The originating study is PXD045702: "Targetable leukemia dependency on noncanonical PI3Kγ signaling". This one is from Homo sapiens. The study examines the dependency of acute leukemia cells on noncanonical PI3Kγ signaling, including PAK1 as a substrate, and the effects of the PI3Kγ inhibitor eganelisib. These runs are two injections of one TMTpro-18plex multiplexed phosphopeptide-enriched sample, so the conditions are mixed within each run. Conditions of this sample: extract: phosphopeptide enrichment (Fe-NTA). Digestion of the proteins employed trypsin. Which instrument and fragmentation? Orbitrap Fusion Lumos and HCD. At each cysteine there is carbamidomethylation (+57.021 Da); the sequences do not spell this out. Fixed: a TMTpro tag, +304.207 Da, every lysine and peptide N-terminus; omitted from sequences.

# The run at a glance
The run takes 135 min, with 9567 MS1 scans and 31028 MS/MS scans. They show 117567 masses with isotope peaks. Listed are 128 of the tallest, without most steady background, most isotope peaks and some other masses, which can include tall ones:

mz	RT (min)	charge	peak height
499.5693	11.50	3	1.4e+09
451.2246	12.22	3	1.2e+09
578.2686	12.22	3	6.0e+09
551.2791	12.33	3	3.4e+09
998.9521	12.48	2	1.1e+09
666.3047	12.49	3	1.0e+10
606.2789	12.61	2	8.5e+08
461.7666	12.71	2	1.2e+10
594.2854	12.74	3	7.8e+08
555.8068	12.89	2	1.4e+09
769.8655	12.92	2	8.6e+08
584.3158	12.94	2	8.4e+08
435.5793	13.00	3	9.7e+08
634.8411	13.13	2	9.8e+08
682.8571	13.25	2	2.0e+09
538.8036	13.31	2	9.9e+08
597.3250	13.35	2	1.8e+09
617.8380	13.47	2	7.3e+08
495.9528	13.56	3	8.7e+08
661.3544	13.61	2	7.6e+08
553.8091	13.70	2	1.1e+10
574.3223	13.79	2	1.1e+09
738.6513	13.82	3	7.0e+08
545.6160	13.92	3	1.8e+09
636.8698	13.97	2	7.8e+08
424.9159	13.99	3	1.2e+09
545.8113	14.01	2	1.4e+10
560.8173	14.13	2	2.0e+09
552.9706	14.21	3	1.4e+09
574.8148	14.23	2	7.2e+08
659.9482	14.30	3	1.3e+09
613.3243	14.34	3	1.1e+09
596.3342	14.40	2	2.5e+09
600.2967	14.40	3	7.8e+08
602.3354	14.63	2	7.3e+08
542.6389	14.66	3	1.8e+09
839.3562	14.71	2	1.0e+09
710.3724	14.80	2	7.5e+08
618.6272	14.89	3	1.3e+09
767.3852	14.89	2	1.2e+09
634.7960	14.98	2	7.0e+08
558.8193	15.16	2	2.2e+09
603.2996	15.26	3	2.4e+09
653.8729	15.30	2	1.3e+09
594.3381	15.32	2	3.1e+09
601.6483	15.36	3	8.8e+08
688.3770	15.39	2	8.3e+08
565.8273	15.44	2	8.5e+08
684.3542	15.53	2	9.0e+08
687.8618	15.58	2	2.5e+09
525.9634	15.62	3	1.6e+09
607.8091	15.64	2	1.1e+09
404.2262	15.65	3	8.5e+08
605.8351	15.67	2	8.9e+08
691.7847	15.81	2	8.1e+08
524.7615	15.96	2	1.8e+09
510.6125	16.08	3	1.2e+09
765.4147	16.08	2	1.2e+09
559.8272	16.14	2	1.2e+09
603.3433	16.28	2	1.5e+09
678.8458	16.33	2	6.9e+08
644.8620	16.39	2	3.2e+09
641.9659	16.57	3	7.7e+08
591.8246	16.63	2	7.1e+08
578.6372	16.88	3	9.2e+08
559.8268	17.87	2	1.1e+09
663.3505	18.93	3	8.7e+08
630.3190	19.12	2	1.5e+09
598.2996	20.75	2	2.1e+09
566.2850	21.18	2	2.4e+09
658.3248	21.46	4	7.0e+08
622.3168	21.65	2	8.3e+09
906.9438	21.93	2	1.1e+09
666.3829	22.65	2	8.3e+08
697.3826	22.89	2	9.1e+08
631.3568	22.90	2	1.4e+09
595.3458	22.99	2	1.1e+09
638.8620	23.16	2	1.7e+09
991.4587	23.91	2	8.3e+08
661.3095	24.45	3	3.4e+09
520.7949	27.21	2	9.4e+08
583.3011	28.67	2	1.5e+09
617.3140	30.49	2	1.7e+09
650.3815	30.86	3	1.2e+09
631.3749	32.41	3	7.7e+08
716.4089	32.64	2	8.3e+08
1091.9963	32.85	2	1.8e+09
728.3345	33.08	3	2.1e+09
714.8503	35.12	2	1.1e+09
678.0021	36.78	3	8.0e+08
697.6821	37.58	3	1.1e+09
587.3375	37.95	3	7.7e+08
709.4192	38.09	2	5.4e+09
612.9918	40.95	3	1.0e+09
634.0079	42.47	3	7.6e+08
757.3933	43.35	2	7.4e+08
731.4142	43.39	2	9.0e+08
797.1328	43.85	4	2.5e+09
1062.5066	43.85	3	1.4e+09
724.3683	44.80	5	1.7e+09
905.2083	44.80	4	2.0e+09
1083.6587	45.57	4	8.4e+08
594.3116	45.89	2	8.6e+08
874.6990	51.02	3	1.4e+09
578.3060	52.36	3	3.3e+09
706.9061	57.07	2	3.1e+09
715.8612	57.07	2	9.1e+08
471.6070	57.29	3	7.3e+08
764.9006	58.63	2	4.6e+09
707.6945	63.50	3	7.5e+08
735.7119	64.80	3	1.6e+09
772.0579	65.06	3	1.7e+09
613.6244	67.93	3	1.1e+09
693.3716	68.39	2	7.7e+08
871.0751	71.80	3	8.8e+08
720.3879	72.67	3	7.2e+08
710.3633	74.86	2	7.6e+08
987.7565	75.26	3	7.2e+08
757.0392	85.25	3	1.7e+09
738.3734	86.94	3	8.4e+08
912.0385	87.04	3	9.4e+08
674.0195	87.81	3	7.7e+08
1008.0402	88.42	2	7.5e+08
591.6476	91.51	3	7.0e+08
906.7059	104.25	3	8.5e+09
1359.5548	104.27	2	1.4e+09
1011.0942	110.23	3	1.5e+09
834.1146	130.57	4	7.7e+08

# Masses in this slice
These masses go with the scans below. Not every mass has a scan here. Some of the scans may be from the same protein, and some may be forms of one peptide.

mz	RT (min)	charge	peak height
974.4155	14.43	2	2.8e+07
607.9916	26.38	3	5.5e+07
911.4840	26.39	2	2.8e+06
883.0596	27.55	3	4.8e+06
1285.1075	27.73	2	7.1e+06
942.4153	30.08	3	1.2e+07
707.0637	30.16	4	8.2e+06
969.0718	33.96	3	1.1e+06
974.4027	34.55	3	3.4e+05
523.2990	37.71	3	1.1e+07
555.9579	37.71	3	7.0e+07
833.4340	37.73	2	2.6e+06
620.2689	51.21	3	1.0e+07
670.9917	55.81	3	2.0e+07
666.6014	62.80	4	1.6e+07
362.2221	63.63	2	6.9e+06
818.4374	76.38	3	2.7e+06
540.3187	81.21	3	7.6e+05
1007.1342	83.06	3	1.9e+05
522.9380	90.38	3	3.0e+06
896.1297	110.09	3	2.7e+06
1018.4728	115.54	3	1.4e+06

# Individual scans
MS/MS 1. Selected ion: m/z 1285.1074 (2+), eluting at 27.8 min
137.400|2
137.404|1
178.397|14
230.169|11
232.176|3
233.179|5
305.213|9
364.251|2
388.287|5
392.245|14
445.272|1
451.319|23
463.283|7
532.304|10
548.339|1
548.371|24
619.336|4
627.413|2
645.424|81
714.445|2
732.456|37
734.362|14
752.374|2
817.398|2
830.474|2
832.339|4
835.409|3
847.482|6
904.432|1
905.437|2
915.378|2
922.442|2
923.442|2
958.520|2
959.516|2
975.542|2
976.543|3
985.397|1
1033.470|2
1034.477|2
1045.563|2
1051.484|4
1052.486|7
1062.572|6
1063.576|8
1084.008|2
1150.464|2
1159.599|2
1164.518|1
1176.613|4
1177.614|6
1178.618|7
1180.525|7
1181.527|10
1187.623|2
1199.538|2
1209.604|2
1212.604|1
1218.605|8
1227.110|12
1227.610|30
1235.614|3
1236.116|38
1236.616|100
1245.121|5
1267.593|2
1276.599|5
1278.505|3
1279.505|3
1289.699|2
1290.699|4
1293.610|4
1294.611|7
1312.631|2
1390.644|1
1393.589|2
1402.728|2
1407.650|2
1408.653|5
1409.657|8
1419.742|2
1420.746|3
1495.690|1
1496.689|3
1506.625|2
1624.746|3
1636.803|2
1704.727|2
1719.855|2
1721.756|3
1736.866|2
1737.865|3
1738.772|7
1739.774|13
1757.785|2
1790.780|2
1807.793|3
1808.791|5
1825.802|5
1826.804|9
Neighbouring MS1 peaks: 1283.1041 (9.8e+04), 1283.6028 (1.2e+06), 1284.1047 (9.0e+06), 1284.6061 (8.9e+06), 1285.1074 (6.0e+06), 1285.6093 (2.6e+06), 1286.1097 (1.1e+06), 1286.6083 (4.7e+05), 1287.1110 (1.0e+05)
Ion assignments: y(1) +K = 451.319, y(2) +P = 548.371, y(3) +P = 645.424, y(4) +S = 732.456, y(5) +D = 847.482, y(6) +Q = 975.542, y(7) +S = 1062.572, y(8) +N = 1176.613, y(9) +L = 1289.699, b(1) +S = 392.245, b(2) +A = 463.283, b(5) +S(+79.97)SD = 832.339, b(9) = 1278.505, y(3)-H2O = 627.413, y(4)-H2O = 714.445, y(6)-NH3 = 958.520, y(8)-NH3 = 1159.599, b(2)-H2O = 445.272, b(3)-H3PO4 = 532.304, b(4)-H3PO4 = 619.336, b(5)-H3PO4 = 734.362, b(6)-H3PO4 = 835.409, b(6)-H2O = 915.378, b(7)-H3PO4 = 922.442, b(8)-H3PO4 = 1051.484, b(9)-H3PO4 = 1180.525, b(10)-H3PO4 = 1293.610, b(11)-H3PO4 = 1407.650, a(1) = 364.251, tag ion = 305.213, b(7)-H3PO4 M+1 = 923.442, y(6)-NH3 M+1 = 959.516, y(6) M+1 = 976.543, b(8)-H3PO4 M+1 = 1052.486, y(7) M+1 = 1063.576, y(8) M+1 = 1177.614, y(8) M+2 = 1178.618, b(9)-H3PO4 M+1 = 1181.527, b(9) M+1 = 1279.505, y(9) M+1 = 1290.699, b(10)-H3PO4 M+1 = 1294.611, b(11)-H3PO4 M+1 = 1408.653, b(11)-H3PO4 M+2 = 1409.657
Ranking: {"SAS(+79.97)SDTSEELNSQDSPPK at M+2": "favoured, 75%", "SASS(+79.97)DTSEELNSQDSPPK at M+2": "outside chance, 20%"}
The site of the modification is ambiguous.
Protein: Na(+)/H(+) exchange regulatory cofactor NHE-RF1 (NHERF1, O14745)

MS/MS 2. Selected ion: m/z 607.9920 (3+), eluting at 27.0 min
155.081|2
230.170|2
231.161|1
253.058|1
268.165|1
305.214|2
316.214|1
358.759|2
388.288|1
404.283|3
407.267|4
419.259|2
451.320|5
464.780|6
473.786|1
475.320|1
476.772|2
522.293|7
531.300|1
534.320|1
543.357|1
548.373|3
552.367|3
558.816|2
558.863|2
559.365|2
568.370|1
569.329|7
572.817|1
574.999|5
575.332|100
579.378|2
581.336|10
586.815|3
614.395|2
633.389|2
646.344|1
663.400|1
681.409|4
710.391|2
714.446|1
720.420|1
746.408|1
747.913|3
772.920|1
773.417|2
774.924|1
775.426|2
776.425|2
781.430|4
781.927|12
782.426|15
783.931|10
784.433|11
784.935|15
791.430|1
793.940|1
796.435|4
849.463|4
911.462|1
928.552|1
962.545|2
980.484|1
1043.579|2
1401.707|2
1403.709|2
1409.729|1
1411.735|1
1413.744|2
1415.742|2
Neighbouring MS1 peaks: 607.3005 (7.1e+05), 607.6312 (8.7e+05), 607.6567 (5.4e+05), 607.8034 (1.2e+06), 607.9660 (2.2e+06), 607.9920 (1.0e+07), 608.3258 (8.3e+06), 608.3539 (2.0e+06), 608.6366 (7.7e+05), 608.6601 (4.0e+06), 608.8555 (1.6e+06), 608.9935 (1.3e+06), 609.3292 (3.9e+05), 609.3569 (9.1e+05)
Ion assignments: y(1) +K = 451.320, y(2) +T = 552.367, y(3) +E = 681.409, y(4) +D = 796.435, y(5) +D = 911.462, b(1)++ +R = 231.161, b(3)++ +VA = 316.214, y(3)-H2O = 663.400, y(6)-H3PO4 = 980.484, b(2)-NH3 = 543.357, b(3)-NH3 = 614.395, b(5)-H3PO4++ = 407.267, b(6)-H3PO4 = 928.552, b(6)-H3PO4++ = 464.780, b(7)-H3PO4 = 1043.579, b(7)-H3PO4++ = 522.293, b(8)-H3PO4++ = 586.815, parent-H3PO4+++ = 575.332, tag ion = 305.214
Ranking: {"RVALS(+79.97)DDETK": "secure, 99%"}
Protein: DNA polymerase delta subunit 3 (POLD3, Q15054)

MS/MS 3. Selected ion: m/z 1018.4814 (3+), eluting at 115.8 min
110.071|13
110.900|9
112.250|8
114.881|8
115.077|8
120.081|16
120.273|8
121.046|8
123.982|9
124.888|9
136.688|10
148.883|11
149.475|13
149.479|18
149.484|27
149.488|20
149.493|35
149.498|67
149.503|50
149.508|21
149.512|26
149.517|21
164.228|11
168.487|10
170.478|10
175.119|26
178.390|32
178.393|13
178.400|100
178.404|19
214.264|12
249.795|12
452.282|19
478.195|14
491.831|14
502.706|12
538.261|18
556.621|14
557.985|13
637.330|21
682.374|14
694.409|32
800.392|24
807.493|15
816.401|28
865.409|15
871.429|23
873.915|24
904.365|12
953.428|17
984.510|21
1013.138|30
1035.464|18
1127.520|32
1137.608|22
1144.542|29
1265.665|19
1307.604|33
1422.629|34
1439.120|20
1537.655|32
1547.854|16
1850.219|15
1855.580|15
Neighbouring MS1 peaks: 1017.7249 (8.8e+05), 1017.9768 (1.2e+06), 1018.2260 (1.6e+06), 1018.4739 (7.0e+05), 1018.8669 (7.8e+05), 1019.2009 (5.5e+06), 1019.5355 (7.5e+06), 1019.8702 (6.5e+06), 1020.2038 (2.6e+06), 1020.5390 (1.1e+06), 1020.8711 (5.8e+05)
Ion assignments: y(1) +R = 175.119, y(4) +FTD = 538.261, y(5) +V = 637.330, y(6) +Y = 800.392, y(7) +A = 871.429, y(8) +L = 984.510, y(9) +C = 1144.542, y(10) +Y = 1307.604, y(11) +D = 1422.629, y(12) +D = 1537.655, b(1) +F = 452.282, b(3) +LE = 694.409, b(4) +L = 807.493, b(7) +NSE = 1137.608, b(8) +Q = 1265.665, b(11)++ +NHD = 816.401, b(12)++ +D = 873.915, b(14)++ +YC = 1035.464, b(16)++ +LA = 1127.520, b(12)-NH3++ = 865.409, imm H = 110.071, imm F = 120.081
Ranking: {"FLELNSEQNHDDYCLAYVFTDR": "secure, 99%"}
Protein: Disintegrin and metalloproteinase domain-containing protein 10 (ADAM10, O14672)

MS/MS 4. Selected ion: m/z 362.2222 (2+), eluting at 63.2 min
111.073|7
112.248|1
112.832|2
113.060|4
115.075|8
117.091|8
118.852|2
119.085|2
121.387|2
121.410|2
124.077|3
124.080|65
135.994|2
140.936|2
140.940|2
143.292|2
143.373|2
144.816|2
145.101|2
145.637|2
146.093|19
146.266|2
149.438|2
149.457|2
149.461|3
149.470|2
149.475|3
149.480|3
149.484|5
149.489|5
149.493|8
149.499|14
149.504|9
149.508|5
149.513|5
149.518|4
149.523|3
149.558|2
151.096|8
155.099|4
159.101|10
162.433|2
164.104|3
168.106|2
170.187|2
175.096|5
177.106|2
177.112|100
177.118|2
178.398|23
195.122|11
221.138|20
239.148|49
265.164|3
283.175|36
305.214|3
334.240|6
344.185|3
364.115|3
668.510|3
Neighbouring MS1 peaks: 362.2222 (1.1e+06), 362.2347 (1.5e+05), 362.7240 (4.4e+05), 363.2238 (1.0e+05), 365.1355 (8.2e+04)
Ion assignments: nothing assigned
Ranking: unknown

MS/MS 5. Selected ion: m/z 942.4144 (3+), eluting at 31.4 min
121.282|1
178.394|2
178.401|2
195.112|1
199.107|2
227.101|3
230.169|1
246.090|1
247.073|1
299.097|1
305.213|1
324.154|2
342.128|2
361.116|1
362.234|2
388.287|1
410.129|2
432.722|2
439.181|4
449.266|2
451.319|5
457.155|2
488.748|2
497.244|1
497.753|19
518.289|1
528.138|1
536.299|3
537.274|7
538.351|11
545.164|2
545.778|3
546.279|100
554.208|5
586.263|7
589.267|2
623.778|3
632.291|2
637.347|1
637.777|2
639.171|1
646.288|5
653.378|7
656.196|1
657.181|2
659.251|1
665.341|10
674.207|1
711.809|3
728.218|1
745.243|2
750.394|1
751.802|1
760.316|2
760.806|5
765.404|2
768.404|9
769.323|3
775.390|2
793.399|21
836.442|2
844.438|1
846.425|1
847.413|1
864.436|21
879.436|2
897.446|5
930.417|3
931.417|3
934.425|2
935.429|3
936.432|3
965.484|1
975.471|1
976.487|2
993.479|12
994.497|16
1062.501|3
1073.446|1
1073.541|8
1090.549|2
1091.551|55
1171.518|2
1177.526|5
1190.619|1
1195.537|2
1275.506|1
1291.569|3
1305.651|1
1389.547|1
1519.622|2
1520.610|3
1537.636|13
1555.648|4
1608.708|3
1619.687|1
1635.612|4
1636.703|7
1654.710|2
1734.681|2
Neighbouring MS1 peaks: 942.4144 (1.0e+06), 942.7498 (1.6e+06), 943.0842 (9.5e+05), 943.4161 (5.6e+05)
Ion assignments: y(1) +K = 451.319, y(2) +S = 538.351, y(3) +D = 653.378, y(4) +D = 768.404, y(5) +E = 897.446, y(6) +P = 994.497, y(6)++ = 497.753, y(7) +P = 1091.551, y(7)++ = 546.279, y(8) +V = 1190.619, y(9) +D = 1305.651, b(1) +G = 362.234, b(2) +S = 449.266, b(3) +S = 536.299, b(4) +E = 665.341, b(5) +Q = 793.399, b(6) +A = 864.436, b(7) +E = 993.479, b(9) +S(+79.97)D = 1275.506, b(10) +N = 1389.547, b(12) +MD = 1635.612, b(13) +V = 1734.681, y(4)-H2O = 750.394, y(5)-H2O = 879.436, y(6)-H2O = 976.487, y(6)-H2O++ = 488.748, y(7)-H2O = 1073.541, y(7)-H2O++ = 537.274, b(3)-H2O = 518.289, b(5)-H2O = 775.390, b(6)-H2O = 846.425, b(6)-NH3 = 847.413, b(7)-H2O = 975.471, b(8)-H3PO4 = 1062.501, b(9)-H3PO4 = 1177.526, b(10)-H3PO4 = 1291.569, b(12)-H3PO4 = 1537.636, b(13)-H3PO4 = 1636.703, a(4) = 637.347, a(5) = 765.404, a(6) = 836.442, a(7) = 965.484, PP internal = 195.112, PE-CO internal = 199.107, PE internal = 227.101, NM internal = 246.090, MD internal = 247.073, PPE internal = 324.154, PED internal = 342.128, DNM internal = 361.116, PPED internal = 439.181, PEDD internal = 457.155, PPEDD internal = 554.208, tag ion = 305.213
Ranking: {"GSSEQAES(+79.97)DNMDVPPEDDSK": "secure, 99%"}
Protein: Interleukin enhancer-binding factor 3 (ILF3, Q12906)

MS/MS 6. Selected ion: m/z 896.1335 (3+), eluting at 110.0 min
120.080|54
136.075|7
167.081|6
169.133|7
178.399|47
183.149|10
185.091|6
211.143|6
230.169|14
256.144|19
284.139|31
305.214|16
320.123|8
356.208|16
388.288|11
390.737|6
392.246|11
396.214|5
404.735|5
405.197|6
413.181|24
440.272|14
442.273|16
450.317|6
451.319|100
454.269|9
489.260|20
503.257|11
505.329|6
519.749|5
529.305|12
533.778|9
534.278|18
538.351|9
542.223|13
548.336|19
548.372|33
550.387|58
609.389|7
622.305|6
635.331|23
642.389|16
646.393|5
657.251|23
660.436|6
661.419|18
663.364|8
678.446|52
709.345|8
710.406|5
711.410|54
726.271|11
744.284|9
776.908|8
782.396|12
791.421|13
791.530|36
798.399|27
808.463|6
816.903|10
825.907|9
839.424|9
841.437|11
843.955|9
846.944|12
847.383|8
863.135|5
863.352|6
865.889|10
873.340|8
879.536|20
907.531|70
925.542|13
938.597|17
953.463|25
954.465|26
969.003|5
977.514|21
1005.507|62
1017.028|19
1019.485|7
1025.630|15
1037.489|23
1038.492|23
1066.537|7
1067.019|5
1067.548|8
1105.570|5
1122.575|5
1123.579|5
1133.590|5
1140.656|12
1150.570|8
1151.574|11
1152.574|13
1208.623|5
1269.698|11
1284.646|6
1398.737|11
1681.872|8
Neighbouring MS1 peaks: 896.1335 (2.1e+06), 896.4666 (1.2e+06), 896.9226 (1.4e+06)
Ion assignments: y(1) +K = 451.319, y(2) +V = 550.387, y(3) +Q = 678.446, y(4) +L = 791.530, y(5) +F = 938.597, y(6) +S = 1025.630, y(7) +D = 1140.656, y(8) +E = 1269.698, y(9) +E = 1398.737, y(11) +PW = 1681.872, y(11)++ = 841.437, b(1) +H = 442.273, b(2) +S = 529.305, b(3) +L = 642.389, b(4)++ +S(+79.97) = 405.197, b(6) +PV = 1005.507, b(6)++ = 503.257, b(9)++ +PWE = 709.345, y(3)-H2O = 660.436, y(3)-NH3 = 661.419, b(4)-H3PO4 = 711.410, b(4)-H3PO4++ = 356.208, b(5)-H3PO4 = 808.463, b(5)-H3PO4++ = 404.735, b(6)-H3PO4 = 907.531, b(6)-H3PO4++ = 454.269, b(11)-H3PO4++ = 782.396, b(12)-H3PO4++ = 825.907, b(12)-H2O++ = 865.889, a(6) = 977.514, PW-CO internal = 256.144, PW internal = 284.139, PWE internal = 413.181, PWEE internal = 542.223, PWEED internal = 657.251, PWEEDS internal = 744.284, imm F = 120.080, tag ion = 305.214
Ranking: {"HSLS(+79.97)PVPWEEDSFLQVK": "secure, 99%"}
Protein: Zinc finger and SCAN domain-containing protein 22 (ZSCAN22, P10073)

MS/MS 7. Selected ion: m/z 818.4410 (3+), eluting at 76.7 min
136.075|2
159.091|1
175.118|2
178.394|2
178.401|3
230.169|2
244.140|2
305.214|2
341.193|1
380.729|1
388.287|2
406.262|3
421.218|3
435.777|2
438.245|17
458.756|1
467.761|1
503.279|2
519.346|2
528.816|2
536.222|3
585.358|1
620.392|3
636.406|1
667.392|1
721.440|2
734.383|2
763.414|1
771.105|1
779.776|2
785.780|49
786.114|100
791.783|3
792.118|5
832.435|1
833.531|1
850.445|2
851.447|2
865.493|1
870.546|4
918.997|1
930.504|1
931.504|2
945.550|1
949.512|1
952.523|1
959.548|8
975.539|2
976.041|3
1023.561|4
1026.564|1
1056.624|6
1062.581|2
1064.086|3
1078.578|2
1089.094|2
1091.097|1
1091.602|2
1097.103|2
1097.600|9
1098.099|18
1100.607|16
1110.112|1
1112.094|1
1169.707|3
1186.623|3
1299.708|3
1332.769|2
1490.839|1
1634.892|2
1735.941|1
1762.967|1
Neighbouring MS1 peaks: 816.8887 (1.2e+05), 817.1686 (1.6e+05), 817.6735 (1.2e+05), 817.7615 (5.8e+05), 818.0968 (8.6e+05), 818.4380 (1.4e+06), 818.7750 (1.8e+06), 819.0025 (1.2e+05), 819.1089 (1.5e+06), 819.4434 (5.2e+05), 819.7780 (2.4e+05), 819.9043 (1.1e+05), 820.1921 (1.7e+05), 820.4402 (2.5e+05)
Ion assignments: y(1) +R = 175.118, y(4) +PPS(+79.97) = 536.222, b(1) +T = 406.262, b(2) +L = 519.346, b(3) +T = 620.392, b(4) +T = 721.440, b(6) +GS = 865.493, b(7) +S = 952.523, b(8) +A = 1023.561, b(9) +Y = 1186.623, b(10) +L = 1299.708, b(12)++ +WK = 959.548, y(2)-H3PO4 = 244.140, y(3)-H3PO4 = 341.193, y(4)-H3PO4 = 438.245, y(5)-H3PO4 = 870.546, y(5)-H3PO4++ = 435.777, y(6)-H3PO4 = 1056.624, y(6)-H3PO4++ = 528.816, y(7)-H3PO4 = 1169.707, y(7)-H3PO4++ = 585.358, y(8)-H3PO4 = 1332.769, y(10)-H3PO4 = 1490.839, y(12)-H3PO4 = 1634.892, y(13)-H3PO4 = 1735.941, y(14)-H3PO4++ = 918.997, y(15)-H3PO4++ = 975.539, parent-H3PO4+++ = 785.780, imm Y = 136.075, imm W = 159.091, tag ion = 305.214, parent-H3PO4+++ M+1 = 786.114, y(15)-H3PO4++ M+1 = 976.041
Ranking: {"TLTTGSSAYLWKPPS(+79.97)R": "secure, 99%"}
Protein: FYVE and coiled-coil domain-containing protein 1 (FYCO1, Q9BQS8)

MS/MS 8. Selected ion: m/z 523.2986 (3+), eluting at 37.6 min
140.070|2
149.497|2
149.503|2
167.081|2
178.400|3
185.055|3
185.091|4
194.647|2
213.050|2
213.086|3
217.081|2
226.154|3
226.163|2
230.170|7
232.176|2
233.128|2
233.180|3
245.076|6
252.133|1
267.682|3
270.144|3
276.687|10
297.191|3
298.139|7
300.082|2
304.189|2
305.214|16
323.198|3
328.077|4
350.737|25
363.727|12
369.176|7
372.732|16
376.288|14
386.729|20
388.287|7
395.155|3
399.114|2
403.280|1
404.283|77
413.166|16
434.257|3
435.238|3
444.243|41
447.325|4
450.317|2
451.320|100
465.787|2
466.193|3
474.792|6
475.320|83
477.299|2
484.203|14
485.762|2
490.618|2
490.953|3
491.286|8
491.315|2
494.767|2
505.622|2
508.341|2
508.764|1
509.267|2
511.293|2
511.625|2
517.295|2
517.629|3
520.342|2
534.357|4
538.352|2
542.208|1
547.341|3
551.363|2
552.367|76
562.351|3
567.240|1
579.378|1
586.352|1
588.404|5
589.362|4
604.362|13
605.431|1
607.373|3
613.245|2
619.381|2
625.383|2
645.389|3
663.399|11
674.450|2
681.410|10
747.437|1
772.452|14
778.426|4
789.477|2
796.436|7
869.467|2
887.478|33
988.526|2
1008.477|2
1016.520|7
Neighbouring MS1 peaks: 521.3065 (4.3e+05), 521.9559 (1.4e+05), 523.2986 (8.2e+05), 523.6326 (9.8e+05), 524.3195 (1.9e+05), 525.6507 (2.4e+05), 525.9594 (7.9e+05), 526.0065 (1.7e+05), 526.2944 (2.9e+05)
Against scan 2, this peptide measures about 254.08 Da lighter. Shared peaks include scan 2's y(1), y(2), y(3) and y(4).
Ion assignments: y(1) +K = 451.320, y(1)++ = 226.163, y(2) +T = 552.367, y(2)++ = 276.687, y(3) +E = 681.410, y(4) +D = 796.436, b(1) +V = 404.283, b(2) +A = 475.320, b(3) +L = 588.404, b(5) +S(-18.01)D = 772.452, b(6) +D = 887.478, b(7) +E = 1016.520, y(2)-H2O = 534.357, y(2)-H2O++ = 267.682, y(3)-H2O = 663.399, y(4)-H2O = 778.426, b(6)-H2O = 869.467, a(1) = 376.288, a(2) = 447.325, a(7) = 988.526, parent-H2O+++ = 517.295, S(-18.01)D internal = 185.055, DE-CO internal = 217.081, DE internal = 245.076, LS(-18.01)D internal = 298.139, S(-18.01)DD internal = 300.082, ALS(-18.01)D internal = 369.176, LS(-18.01)DD internal = 413.166, tag ion = 305.214, parent-H2O+++ M+1 = 517.629
Ranking: {"VALS(-18.01)DDETK": "probable, 85%", "something else": "outside chance, 15%"}
Protein: DNA polymerase delta subunit 3 (POLD3, Q15054)

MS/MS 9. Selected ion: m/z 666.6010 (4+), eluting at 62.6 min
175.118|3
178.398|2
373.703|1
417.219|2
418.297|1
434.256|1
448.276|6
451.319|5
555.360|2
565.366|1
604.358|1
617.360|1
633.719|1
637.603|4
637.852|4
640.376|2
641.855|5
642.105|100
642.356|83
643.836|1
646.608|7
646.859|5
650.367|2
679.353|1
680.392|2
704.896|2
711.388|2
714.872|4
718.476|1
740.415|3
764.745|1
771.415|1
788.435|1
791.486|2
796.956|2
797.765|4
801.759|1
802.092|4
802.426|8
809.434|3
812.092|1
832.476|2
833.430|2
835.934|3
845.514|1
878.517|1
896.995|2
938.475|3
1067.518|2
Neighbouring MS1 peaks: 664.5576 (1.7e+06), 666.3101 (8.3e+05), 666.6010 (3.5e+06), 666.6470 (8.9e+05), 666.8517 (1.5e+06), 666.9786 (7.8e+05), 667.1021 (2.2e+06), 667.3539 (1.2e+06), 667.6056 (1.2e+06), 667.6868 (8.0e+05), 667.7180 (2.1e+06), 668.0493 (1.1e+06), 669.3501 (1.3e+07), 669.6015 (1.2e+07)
Ion assignments: y(1) +R = 175.118, y(5) = 555.360, y(8)++ +SPR = 448.276, y(12)++ = 640.376, y(13)++ +E = 704.896, y(14)++ +A = 740.415, y(15)++ +L = 796.956, y(16)++ +A = 832.476, y(17)++ +E = 896.995, y(18)+++ +R = 650.367, b(1) +E = 434.256, y(7)-NH3 = 791.486, y(8)-NH3 = 878.517, b(9)-H3PO4++ = 643.836, b(10)-H3PO4++ = 679.353, b(11)-H3PO4++ = 714.872, b(12)-H3PO4++ = 771.415, b(13)-H3PO4++ = 835.934, parent-H3PO4++++ = 642.105, parent-H3PO4++++ M+1 = 642.356
Ranking: {"ENS(+79.97)REALAEAALESPRPALVR": "secure, 99%"}
Protein: Na(+)/H(+) exchange regulatory cofactor NHE-RF1 (NHERF1, O14745)

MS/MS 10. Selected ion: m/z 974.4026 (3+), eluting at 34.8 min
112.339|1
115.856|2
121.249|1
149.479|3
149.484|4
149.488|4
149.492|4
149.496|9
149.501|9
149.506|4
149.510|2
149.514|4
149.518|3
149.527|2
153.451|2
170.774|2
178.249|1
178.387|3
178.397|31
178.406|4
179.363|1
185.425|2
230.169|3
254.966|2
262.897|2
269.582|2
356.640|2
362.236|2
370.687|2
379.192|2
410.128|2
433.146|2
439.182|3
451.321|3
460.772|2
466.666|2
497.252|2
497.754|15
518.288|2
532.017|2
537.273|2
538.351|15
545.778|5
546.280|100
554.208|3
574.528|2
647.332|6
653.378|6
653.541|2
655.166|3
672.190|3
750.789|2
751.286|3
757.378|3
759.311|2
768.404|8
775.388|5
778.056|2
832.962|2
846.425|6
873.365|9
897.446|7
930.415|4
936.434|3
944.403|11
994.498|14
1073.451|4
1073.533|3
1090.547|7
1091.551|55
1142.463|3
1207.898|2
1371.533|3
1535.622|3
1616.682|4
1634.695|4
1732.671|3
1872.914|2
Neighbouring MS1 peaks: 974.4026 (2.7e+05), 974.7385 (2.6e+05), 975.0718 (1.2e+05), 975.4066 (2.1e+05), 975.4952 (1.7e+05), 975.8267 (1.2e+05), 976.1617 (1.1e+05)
Relative to scan 5, the neutral mass is about 95.96 Da heavier. Shared peaks include that scan's y(2), y(3), y(4), y(5), y(6), y(6)++, y(7) and y(7)++.
Ion assignments: y(1) +K = 451.321, y(2) +S = 538.351, y(3) +D = 653.378, y(4) +D = 768.404, y(5) +E = 897.446, y(6) +P = 994.498, y(6)++ = 497.754, y(7) +P = 1091.551, y(7)++ = 546.280, b(1) +G = 362.236, b(5) = 873.365, b(6) +A = 944.403, b(7) +E = 1073.451, y(7)-H2O = 1073.533, y(7)-H2O++ = 537.273, b(3)-H3PO4 = 518.288, b(4)-H3PO4 = 647.332, b(5)-H3PO4 = 775.388, b(6)-H3PO4 = 846.425, b(8)-H3PO4 = 1142.463, b(10)-H3PO4 = 1371.533, b(13)-H3PO4 = 1732.671, PPED internal = 439.182, PPEDD internal = 554.208
Ranking: {"GSS(+79.97)EQAES(+79.97)DNM(+15.99)DVPPEDDSK": "uncertain, 50%", "GS(+79.97)SEQAES(+79.97)DNM(+15.99)DVPPEDDSK": "uncertain, 45%"}
The site of the modification is ambiguous.
Protein: Interleukin enhancer-binding factor 3 (ILF3, Q12906)

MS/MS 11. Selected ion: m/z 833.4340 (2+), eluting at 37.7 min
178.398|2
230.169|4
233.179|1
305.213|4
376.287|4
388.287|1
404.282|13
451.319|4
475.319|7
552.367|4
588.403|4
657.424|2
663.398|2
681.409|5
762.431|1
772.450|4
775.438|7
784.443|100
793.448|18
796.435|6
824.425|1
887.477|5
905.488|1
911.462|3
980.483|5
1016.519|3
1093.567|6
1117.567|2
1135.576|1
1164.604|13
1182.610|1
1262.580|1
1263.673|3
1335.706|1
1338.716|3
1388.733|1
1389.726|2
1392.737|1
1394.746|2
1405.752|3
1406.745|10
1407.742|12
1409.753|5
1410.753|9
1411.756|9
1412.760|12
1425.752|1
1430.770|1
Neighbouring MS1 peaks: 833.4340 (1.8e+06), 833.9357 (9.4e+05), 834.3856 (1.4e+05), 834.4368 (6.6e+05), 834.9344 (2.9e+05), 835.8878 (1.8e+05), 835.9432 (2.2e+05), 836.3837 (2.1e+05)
Against scan 2, the neutral mass is about 156.10 Da lighter. Recurring here: that scan's y(1), y(2), y(3), y(4) and y(5).
Ion assignments: y(1) +K = 451.319, y(2) +T = 552.367, y(3) +E = 681.409, y(4) +D = 796.435, y(5) +D = 911.462, y(8) +ALS(+79.97) = 1262.580, b(1) +V = 404.282, b(2) +A = 475.319, b(3) +L = 588.403, y(3)-H2O = 663.398, y(6)-H3PO4 = 980.483, y(7)-H3PO4 = 1093.567, y(8)-H3PO4 = 1164.604, b(4)-H3PO4 = 657.424, b(5)-H3PO4 = 772.450, b(6)-H3PO4 = 887.477, b(7)-H3PO4 = 1016.519, b(8)-H3PO4 = 1117.567, a(1) = 376.287, parent-H3PO4++ = 784.443, parent-H2O++ = 824.425, tag ion = 305.213
Ranking: {"VALS(+79.97)DDETK": "secure, 99%"}
Protein: DNA polymerase delta subunit 3 (POLD3, Q15054)

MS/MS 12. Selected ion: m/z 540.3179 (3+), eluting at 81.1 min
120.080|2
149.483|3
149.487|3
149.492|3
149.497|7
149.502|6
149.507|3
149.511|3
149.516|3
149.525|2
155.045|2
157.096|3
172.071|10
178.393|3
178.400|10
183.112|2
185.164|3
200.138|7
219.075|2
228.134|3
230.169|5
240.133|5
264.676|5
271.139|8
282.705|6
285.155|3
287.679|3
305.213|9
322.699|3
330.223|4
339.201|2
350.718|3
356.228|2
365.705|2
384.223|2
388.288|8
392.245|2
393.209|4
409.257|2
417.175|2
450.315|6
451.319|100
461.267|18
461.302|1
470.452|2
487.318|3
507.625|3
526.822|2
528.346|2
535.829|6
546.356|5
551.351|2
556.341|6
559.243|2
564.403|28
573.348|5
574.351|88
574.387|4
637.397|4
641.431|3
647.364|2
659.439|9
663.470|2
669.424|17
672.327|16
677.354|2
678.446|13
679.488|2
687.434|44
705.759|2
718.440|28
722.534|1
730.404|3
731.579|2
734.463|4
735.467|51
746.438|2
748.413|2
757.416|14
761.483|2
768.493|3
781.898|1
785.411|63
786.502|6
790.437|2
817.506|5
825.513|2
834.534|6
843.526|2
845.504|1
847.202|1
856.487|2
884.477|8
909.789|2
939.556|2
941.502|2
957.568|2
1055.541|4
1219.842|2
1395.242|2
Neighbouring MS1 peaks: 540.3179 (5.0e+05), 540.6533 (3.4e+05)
Ion assignments: y(1) +K = 451.319, y(2) +L = 564.403, y(2)++ = 282.705, y(3) +N = 678.446, y(4) +G = 735.467, y(5) +V = 834.534, b(1) +S = 392.245, b(2) +S(+79.97) = 559.243, b(3) +L = 672.327, b(4) +L = 785.411, b(5) +V = 884.477, b(6) +G = 941.502, b(7) +N = 1055.541, y(4)-NH3 = 718.440, y(5)-NH3 = 817.506, y(5)-NH3++ = 409.257, b(2)-H3PO4 = 461.267, b(3)-H3PO4 = 574.351, b(4)-H3PO4 = 687.434, b(5)-H3PO4 = 786.502, b(6)-H3PO4 = 843.526, b(7)-H3PO4 = 957.568, a(4) = 757.416, a(5) = 856.487, VG internal = 157.096, GN internal = 172.071, NL-CO internal = 200.138, NL internal = 228.134, VGN internal = 271.139, GNL internal = 285.155, LVGN internal = 384.223, tag ion = 305.213
Ranking: {"SS(+79.97)LLVGNLK": "probable, 95%"}
Protein: Polyhomeotic-like protein 2 (PHC2, Q8IXK0)

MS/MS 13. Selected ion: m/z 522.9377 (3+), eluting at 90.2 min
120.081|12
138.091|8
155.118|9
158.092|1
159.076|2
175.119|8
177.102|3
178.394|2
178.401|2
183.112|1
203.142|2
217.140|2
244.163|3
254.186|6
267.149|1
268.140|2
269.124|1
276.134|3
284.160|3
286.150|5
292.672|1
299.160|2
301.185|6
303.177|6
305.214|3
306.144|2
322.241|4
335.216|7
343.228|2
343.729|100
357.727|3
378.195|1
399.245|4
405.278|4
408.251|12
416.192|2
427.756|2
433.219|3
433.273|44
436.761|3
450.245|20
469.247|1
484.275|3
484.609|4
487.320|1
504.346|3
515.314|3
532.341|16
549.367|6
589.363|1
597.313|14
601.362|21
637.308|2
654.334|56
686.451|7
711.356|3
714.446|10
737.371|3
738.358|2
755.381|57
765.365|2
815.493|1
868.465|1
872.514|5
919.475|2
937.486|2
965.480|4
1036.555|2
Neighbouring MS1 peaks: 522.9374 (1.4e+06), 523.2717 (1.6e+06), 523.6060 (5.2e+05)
Ion assignments: y(1) +R = 175.119, y(2) +Q = 303.177, y(3) +F = 450.245, y(4) +F = 597.313, y(4)++ = 299.160, y(5) +G = 654.334, y(6) +T = 755.381, y(6)++ = 378.195, y(7) +I = 868.465, b(1) +Q = 433.273, b(2) +V = 532.341, y(1)-NH3 = 158.092, y(2)-NH3 = 286.150, y(3)-NH3 = 433.219, y(5)-NH3 = 637.308, y(6)-H2O = 737.371, y(6)-NH3 = 738.358, y(8)-H3PO4 = 937.486, y(8)-H3PO4++ = 469.247, y(9)-H3PO4 = 1036.555, b(2)-NH3 = 515.314, b(3)-H3PO4 = 601.362, b(4)-H3PO4 = 714.446, b(5)-H3PO4 = 815.493, b(6)-H3PO4 = 872.514, a(1) = 405.278, a(2) = 504.346, TG internal = 159.076, FQ internal = 276.134, TGF internal = 306.144, imm F = 120.081, tag ion = 305.214
Ranking: {"QVS(+79.97)ITGFFQR": "secure, 99%"}
Protein: DNA polymerase delta subunit 3 (POLD3, Q15054)

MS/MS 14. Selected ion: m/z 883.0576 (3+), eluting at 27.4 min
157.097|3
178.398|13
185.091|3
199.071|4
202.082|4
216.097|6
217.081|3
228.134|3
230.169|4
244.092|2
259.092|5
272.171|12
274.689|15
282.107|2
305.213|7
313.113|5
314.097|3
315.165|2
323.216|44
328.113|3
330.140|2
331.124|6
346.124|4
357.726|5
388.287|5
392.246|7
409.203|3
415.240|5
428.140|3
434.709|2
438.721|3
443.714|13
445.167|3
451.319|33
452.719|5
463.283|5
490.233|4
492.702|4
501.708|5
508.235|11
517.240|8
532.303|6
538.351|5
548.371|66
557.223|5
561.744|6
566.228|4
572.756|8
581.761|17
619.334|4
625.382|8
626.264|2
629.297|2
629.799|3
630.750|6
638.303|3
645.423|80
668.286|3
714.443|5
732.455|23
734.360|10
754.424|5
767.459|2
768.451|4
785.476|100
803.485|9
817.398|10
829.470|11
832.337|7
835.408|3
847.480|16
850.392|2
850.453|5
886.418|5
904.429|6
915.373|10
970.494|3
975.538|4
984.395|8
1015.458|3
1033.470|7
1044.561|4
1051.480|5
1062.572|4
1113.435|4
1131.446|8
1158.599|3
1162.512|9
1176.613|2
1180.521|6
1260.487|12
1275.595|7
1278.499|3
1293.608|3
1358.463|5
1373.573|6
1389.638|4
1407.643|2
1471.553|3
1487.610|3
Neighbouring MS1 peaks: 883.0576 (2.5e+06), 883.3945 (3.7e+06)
Ion assignments: y(1) +K = 451.319, y(2) +P = 548.371, y(2)++ = 274.689, y(3) +P = 645.423, y(3)++ = 323.216, y(4) +S = 732.455, y(5) +D = 847.480, y(6) +Q = 975.538, y(7) +S = 1062.572, y(8) +N = 1176.613, b(1) +S = 392.246, b(2) +A = 463.283, b(5) +S(+79.97)SD = 832.337, b(9) = 1358.463, b(10) +L = 1471.553, y(4)-H2O = 714.443, y(4)-H2O++ = 357.726, y(5)-H2O = 829.470, y(5)-H2O++ = 415.240, y(7)-H2O = 1044.561, y(8)-H2O = 1158.599, b(3)-H3PO4 = 532.303, b(4)-H3PO4 = 619.334, b(5)-H3PO4 = 734.360, b(6)-H3PO4 = 835.408, b(6)-H2O = 915.373, b(8)-H3PO4 = 1131.446, b(9)-H3PO4 = 1260.487, b(10)-H3PO4 = 1373.573, b(11)-H3PO4 = 1487.610, parent-H3PO4+++ = 850.392, SP-CO internal = 157.097, SP internal = 185.091, DT-H2O internal = 199.071, NS internal = 202.082, SQ internal = 216.097, DT internal = 217.081, LN internal = 228.134, QD internal = 244.092, EE internal = 259.092, SQD-H2O internal = 313.113, LNS internal = 315.165, NSQ internal = 330.140, SQD internal = 331.124, NSQD internal = 445.167, tag ion = 305.213
Ranking: {"SAS(+79.97)SDTS(+79.97)EELNSQDSPPK": "uncertain, 60%", "SASS(+79.97)DTS(+79.97)EELNSQDSPPK": "outside chance, 25%", "SAS(+79.97)SDT(+79.97)SEELNSQDSPPK": "outside chance, 10%"}
The site of the modification is ambiguous.
Protein: Na(+)/H(+) exchange regulatory cofactor NHE-RF1 (NHERF1, O14745)

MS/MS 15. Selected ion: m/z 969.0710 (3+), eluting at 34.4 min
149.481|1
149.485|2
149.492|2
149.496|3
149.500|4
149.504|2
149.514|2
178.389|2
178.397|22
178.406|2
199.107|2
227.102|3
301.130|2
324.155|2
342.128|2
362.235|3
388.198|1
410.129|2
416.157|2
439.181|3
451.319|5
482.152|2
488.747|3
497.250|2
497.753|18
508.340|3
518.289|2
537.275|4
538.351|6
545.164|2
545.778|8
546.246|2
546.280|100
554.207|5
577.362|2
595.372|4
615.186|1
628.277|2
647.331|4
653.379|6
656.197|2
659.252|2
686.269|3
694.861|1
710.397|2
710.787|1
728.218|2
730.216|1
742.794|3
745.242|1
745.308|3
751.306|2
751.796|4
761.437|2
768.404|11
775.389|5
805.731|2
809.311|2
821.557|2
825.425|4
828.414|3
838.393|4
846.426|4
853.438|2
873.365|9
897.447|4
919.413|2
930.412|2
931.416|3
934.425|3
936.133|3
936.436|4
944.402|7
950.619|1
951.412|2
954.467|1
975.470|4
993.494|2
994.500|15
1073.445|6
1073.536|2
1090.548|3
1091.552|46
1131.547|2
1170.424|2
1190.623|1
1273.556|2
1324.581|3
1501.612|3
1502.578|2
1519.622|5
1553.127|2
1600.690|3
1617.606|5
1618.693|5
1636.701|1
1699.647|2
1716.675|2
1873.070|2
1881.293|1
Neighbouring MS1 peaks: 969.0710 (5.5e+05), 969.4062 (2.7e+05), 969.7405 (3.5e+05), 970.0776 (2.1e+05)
Relative to scan 5, this peptide measures about 79.97 Da heavier. Shared peaks include that scan's y(3), y(4), y(5), y(6), y(6)++, y(7), y(7)++ and y(8). Shifted by that mass: that scan's b(4) to 745.308, b(5) to 873.365, b(6) to 944.402, b(7) to 1073.445.
Ion assignments: y(1) +K = 451.319, y(2) +S = 538.351, y(3) +D = 653.379, y(4) +D = 768.404, y(5) +E = 897.447, y(6) +P = 994.500, y(6)++ = 497.753, y(7) +P = 1091.552, y(7)++ = 546.280, y(8) +V = 1190.623, b(1) +G = 362.235, b(4) +S(+79.97)SE = 745.308, b(5) +Q = 873.365, b(6) +A = 944.402, b(7) +E = 1073.445, y(6)-H2O++ = 488.747, y(7)-H2O = 1073.536, y(7)-H2O++ = 537.275, b(3)-H3PO4 = 518.289, b(4)-H3PO4 = 647.331, b(5)-H3PO4 = 775.389, b(6)-H3PO4 = 846.426, b(7)-H3PO4 = 975.470, b(11)-H3PO4 = 1502.578, b(12)-H3PO4 = 1617.606, b(13)-H3PO4 = 1716.675, PE-CO internal = 199.107, PE internal = 227.102, PPE internal = 324.155, PED internal = 342.128, PPED internal = 439.181, PPEDD internal = 554.207
Ranking: {"GS(+79.97)SEQAES(+79.97)DNMDVPPEDDSK": "uncertain, 50%", "GSS(+79.97)EQAES(+79.97)DNMDVPPEDDSK": "uncertain, 45%"}
The site of the modification is ambiguous.
Protein: Interleukin enhancer-binding factor 3 (ILF3, Q12906)

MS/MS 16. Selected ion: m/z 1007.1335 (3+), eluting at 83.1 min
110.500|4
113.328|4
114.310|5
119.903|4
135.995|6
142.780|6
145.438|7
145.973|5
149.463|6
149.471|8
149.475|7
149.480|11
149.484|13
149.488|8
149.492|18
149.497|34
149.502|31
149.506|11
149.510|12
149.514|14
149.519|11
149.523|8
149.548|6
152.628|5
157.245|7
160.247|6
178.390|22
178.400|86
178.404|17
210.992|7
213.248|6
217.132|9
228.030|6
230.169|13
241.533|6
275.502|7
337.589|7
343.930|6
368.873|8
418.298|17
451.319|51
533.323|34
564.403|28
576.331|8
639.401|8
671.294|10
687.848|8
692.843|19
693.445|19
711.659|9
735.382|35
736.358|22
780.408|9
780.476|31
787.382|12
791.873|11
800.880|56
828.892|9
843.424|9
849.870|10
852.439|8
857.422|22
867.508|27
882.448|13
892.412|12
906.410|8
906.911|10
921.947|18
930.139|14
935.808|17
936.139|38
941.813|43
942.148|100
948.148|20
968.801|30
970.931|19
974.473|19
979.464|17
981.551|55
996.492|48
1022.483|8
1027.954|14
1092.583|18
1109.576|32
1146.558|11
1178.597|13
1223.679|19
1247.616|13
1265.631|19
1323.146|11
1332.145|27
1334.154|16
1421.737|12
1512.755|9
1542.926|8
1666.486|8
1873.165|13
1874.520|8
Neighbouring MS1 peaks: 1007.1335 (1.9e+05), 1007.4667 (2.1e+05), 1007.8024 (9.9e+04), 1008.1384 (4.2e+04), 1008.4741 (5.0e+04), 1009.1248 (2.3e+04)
Ion assignments: y(1) +K = 451.319, y(2) +L = 564.403, y(3) +E = 693.445, y(4) +S = 780.476, y(5) +S = 867.508, y(6) +N = 981.551, y(8) +LE = 1223.679, y(11)++ +HS(+79.97)E = 828.892, b(1) +L = 418.298, b(2) +D = 533.323, b(4) +SD = 735.382, b(5) +F = 882.448, b(6) +N = 996.492, b(7) +I = 1109.576, y(7)-H2O = 1092.583, y(10)-H3PO4 = 1421.737, y(13)-H3PO4++ = 906.911, b(6)-NH3 = 979.464, b(8)-H3PO4 = 1178.597, b(9)-H3PO4 = 1265.631, b(12)-H3PO4++ = 849.870, b(13)-H3PO4++ = 906.410, b(14)-H3PO4++ = 970.931, b(15)-H3PO4++ = 1027.954, parent-H3PO4+++ = 974.473
Ranking: {"LDSDFNIS(+79.97)SHS(+79.97)ELENSSELK": "favoured, 75%", "LDSDFNISS(+79.97)HS(+79.97)ELENSSELK": "outside chance, 20%"}
The site of the modification is ambiguous.
Protein: Protein ITPRID2 (ITPRID2, P28290)

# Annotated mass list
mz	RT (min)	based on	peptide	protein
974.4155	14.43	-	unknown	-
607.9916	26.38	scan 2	RVALS(+79.97)DDETK	POLD3
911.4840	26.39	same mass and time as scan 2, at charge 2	RVALS(+79.97)DDETK	POLD3
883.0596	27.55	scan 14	SAS(+79.97)SDTS(+79.97)EELNSQDSPPK (site uncertain)	NHERF1
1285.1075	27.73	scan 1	SAS(+79.97)SDTSEELNSQDSPPK at M+2 (site uncertain)	NHERF1
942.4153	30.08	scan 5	GSSEQAES(+79.97)DNMDVPPEDDSK	ILF3
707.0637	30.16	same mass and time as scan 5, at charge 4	GSSEQAES(+79.97)DNMDVPPEDDSK	ILF3
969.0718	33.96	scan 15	GS(+79.97)SEQAES(+79.97)DNMDVPPEDDSK (site uncertain)	ILF3
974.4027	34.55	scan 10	GSS(+79.97)EQAES(+79.97)DNM(+15.99)DVPPEDDSK (site uncertain)	ILF3
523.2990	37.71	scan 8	VALS(-18.01)DDETK	POLD3
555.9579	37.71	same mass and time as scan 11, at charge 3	VALS(+79.97)DDETK	POLD3
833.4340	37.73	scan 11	VALS(+79.97)DDETK	POLD3
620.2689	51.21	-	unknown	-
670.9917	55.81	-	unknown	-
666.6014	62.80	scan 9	ENS(+79.97)REALAEAALESPRPALVR	NHERF1
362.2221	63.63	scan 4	unknown	-
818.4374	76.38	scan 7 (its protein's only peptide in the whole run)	TLTTGSSAYLWKPPS(+79.97)R	FYCO1 (rests on one peptide)
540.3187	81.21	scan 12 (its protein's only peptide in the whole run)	SS(+79.97)LLVGNLK	PHC2 (rests on one peptide)
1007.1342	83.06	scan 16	LDSDFNIS(+79.97)SHS(+79.97)ELENSSELK (site uncertain)	ITPRID2
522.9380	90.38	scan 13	QVS(+79.97)ITGFFQR	POLD3
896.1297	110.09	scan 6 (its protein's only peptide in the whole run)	HSLS(+79.97)PVPWEEDSFLQVK	ZSCAN22 (rests on one peptide)
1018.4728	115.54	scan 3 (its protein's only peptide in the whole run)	FLELNSEQNHDDYCLAYVFTDR	ADAM10 (rests on one peptide)

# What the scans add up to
- Scans 1, 9 and 14: 2 peptides of Na(+)/H(+) exchange regulatory cofactor NHE-RF1 (NHERF1, O14745). These scans cover residues 267-305 of its 358 residues.
- Scans 2, 8, 11 and 13: 3 peptides of DNA polymerase delta subunit 3 (POLD3, Q15054). These scans cover residues 303-312 and 456-465 of its 466 residues.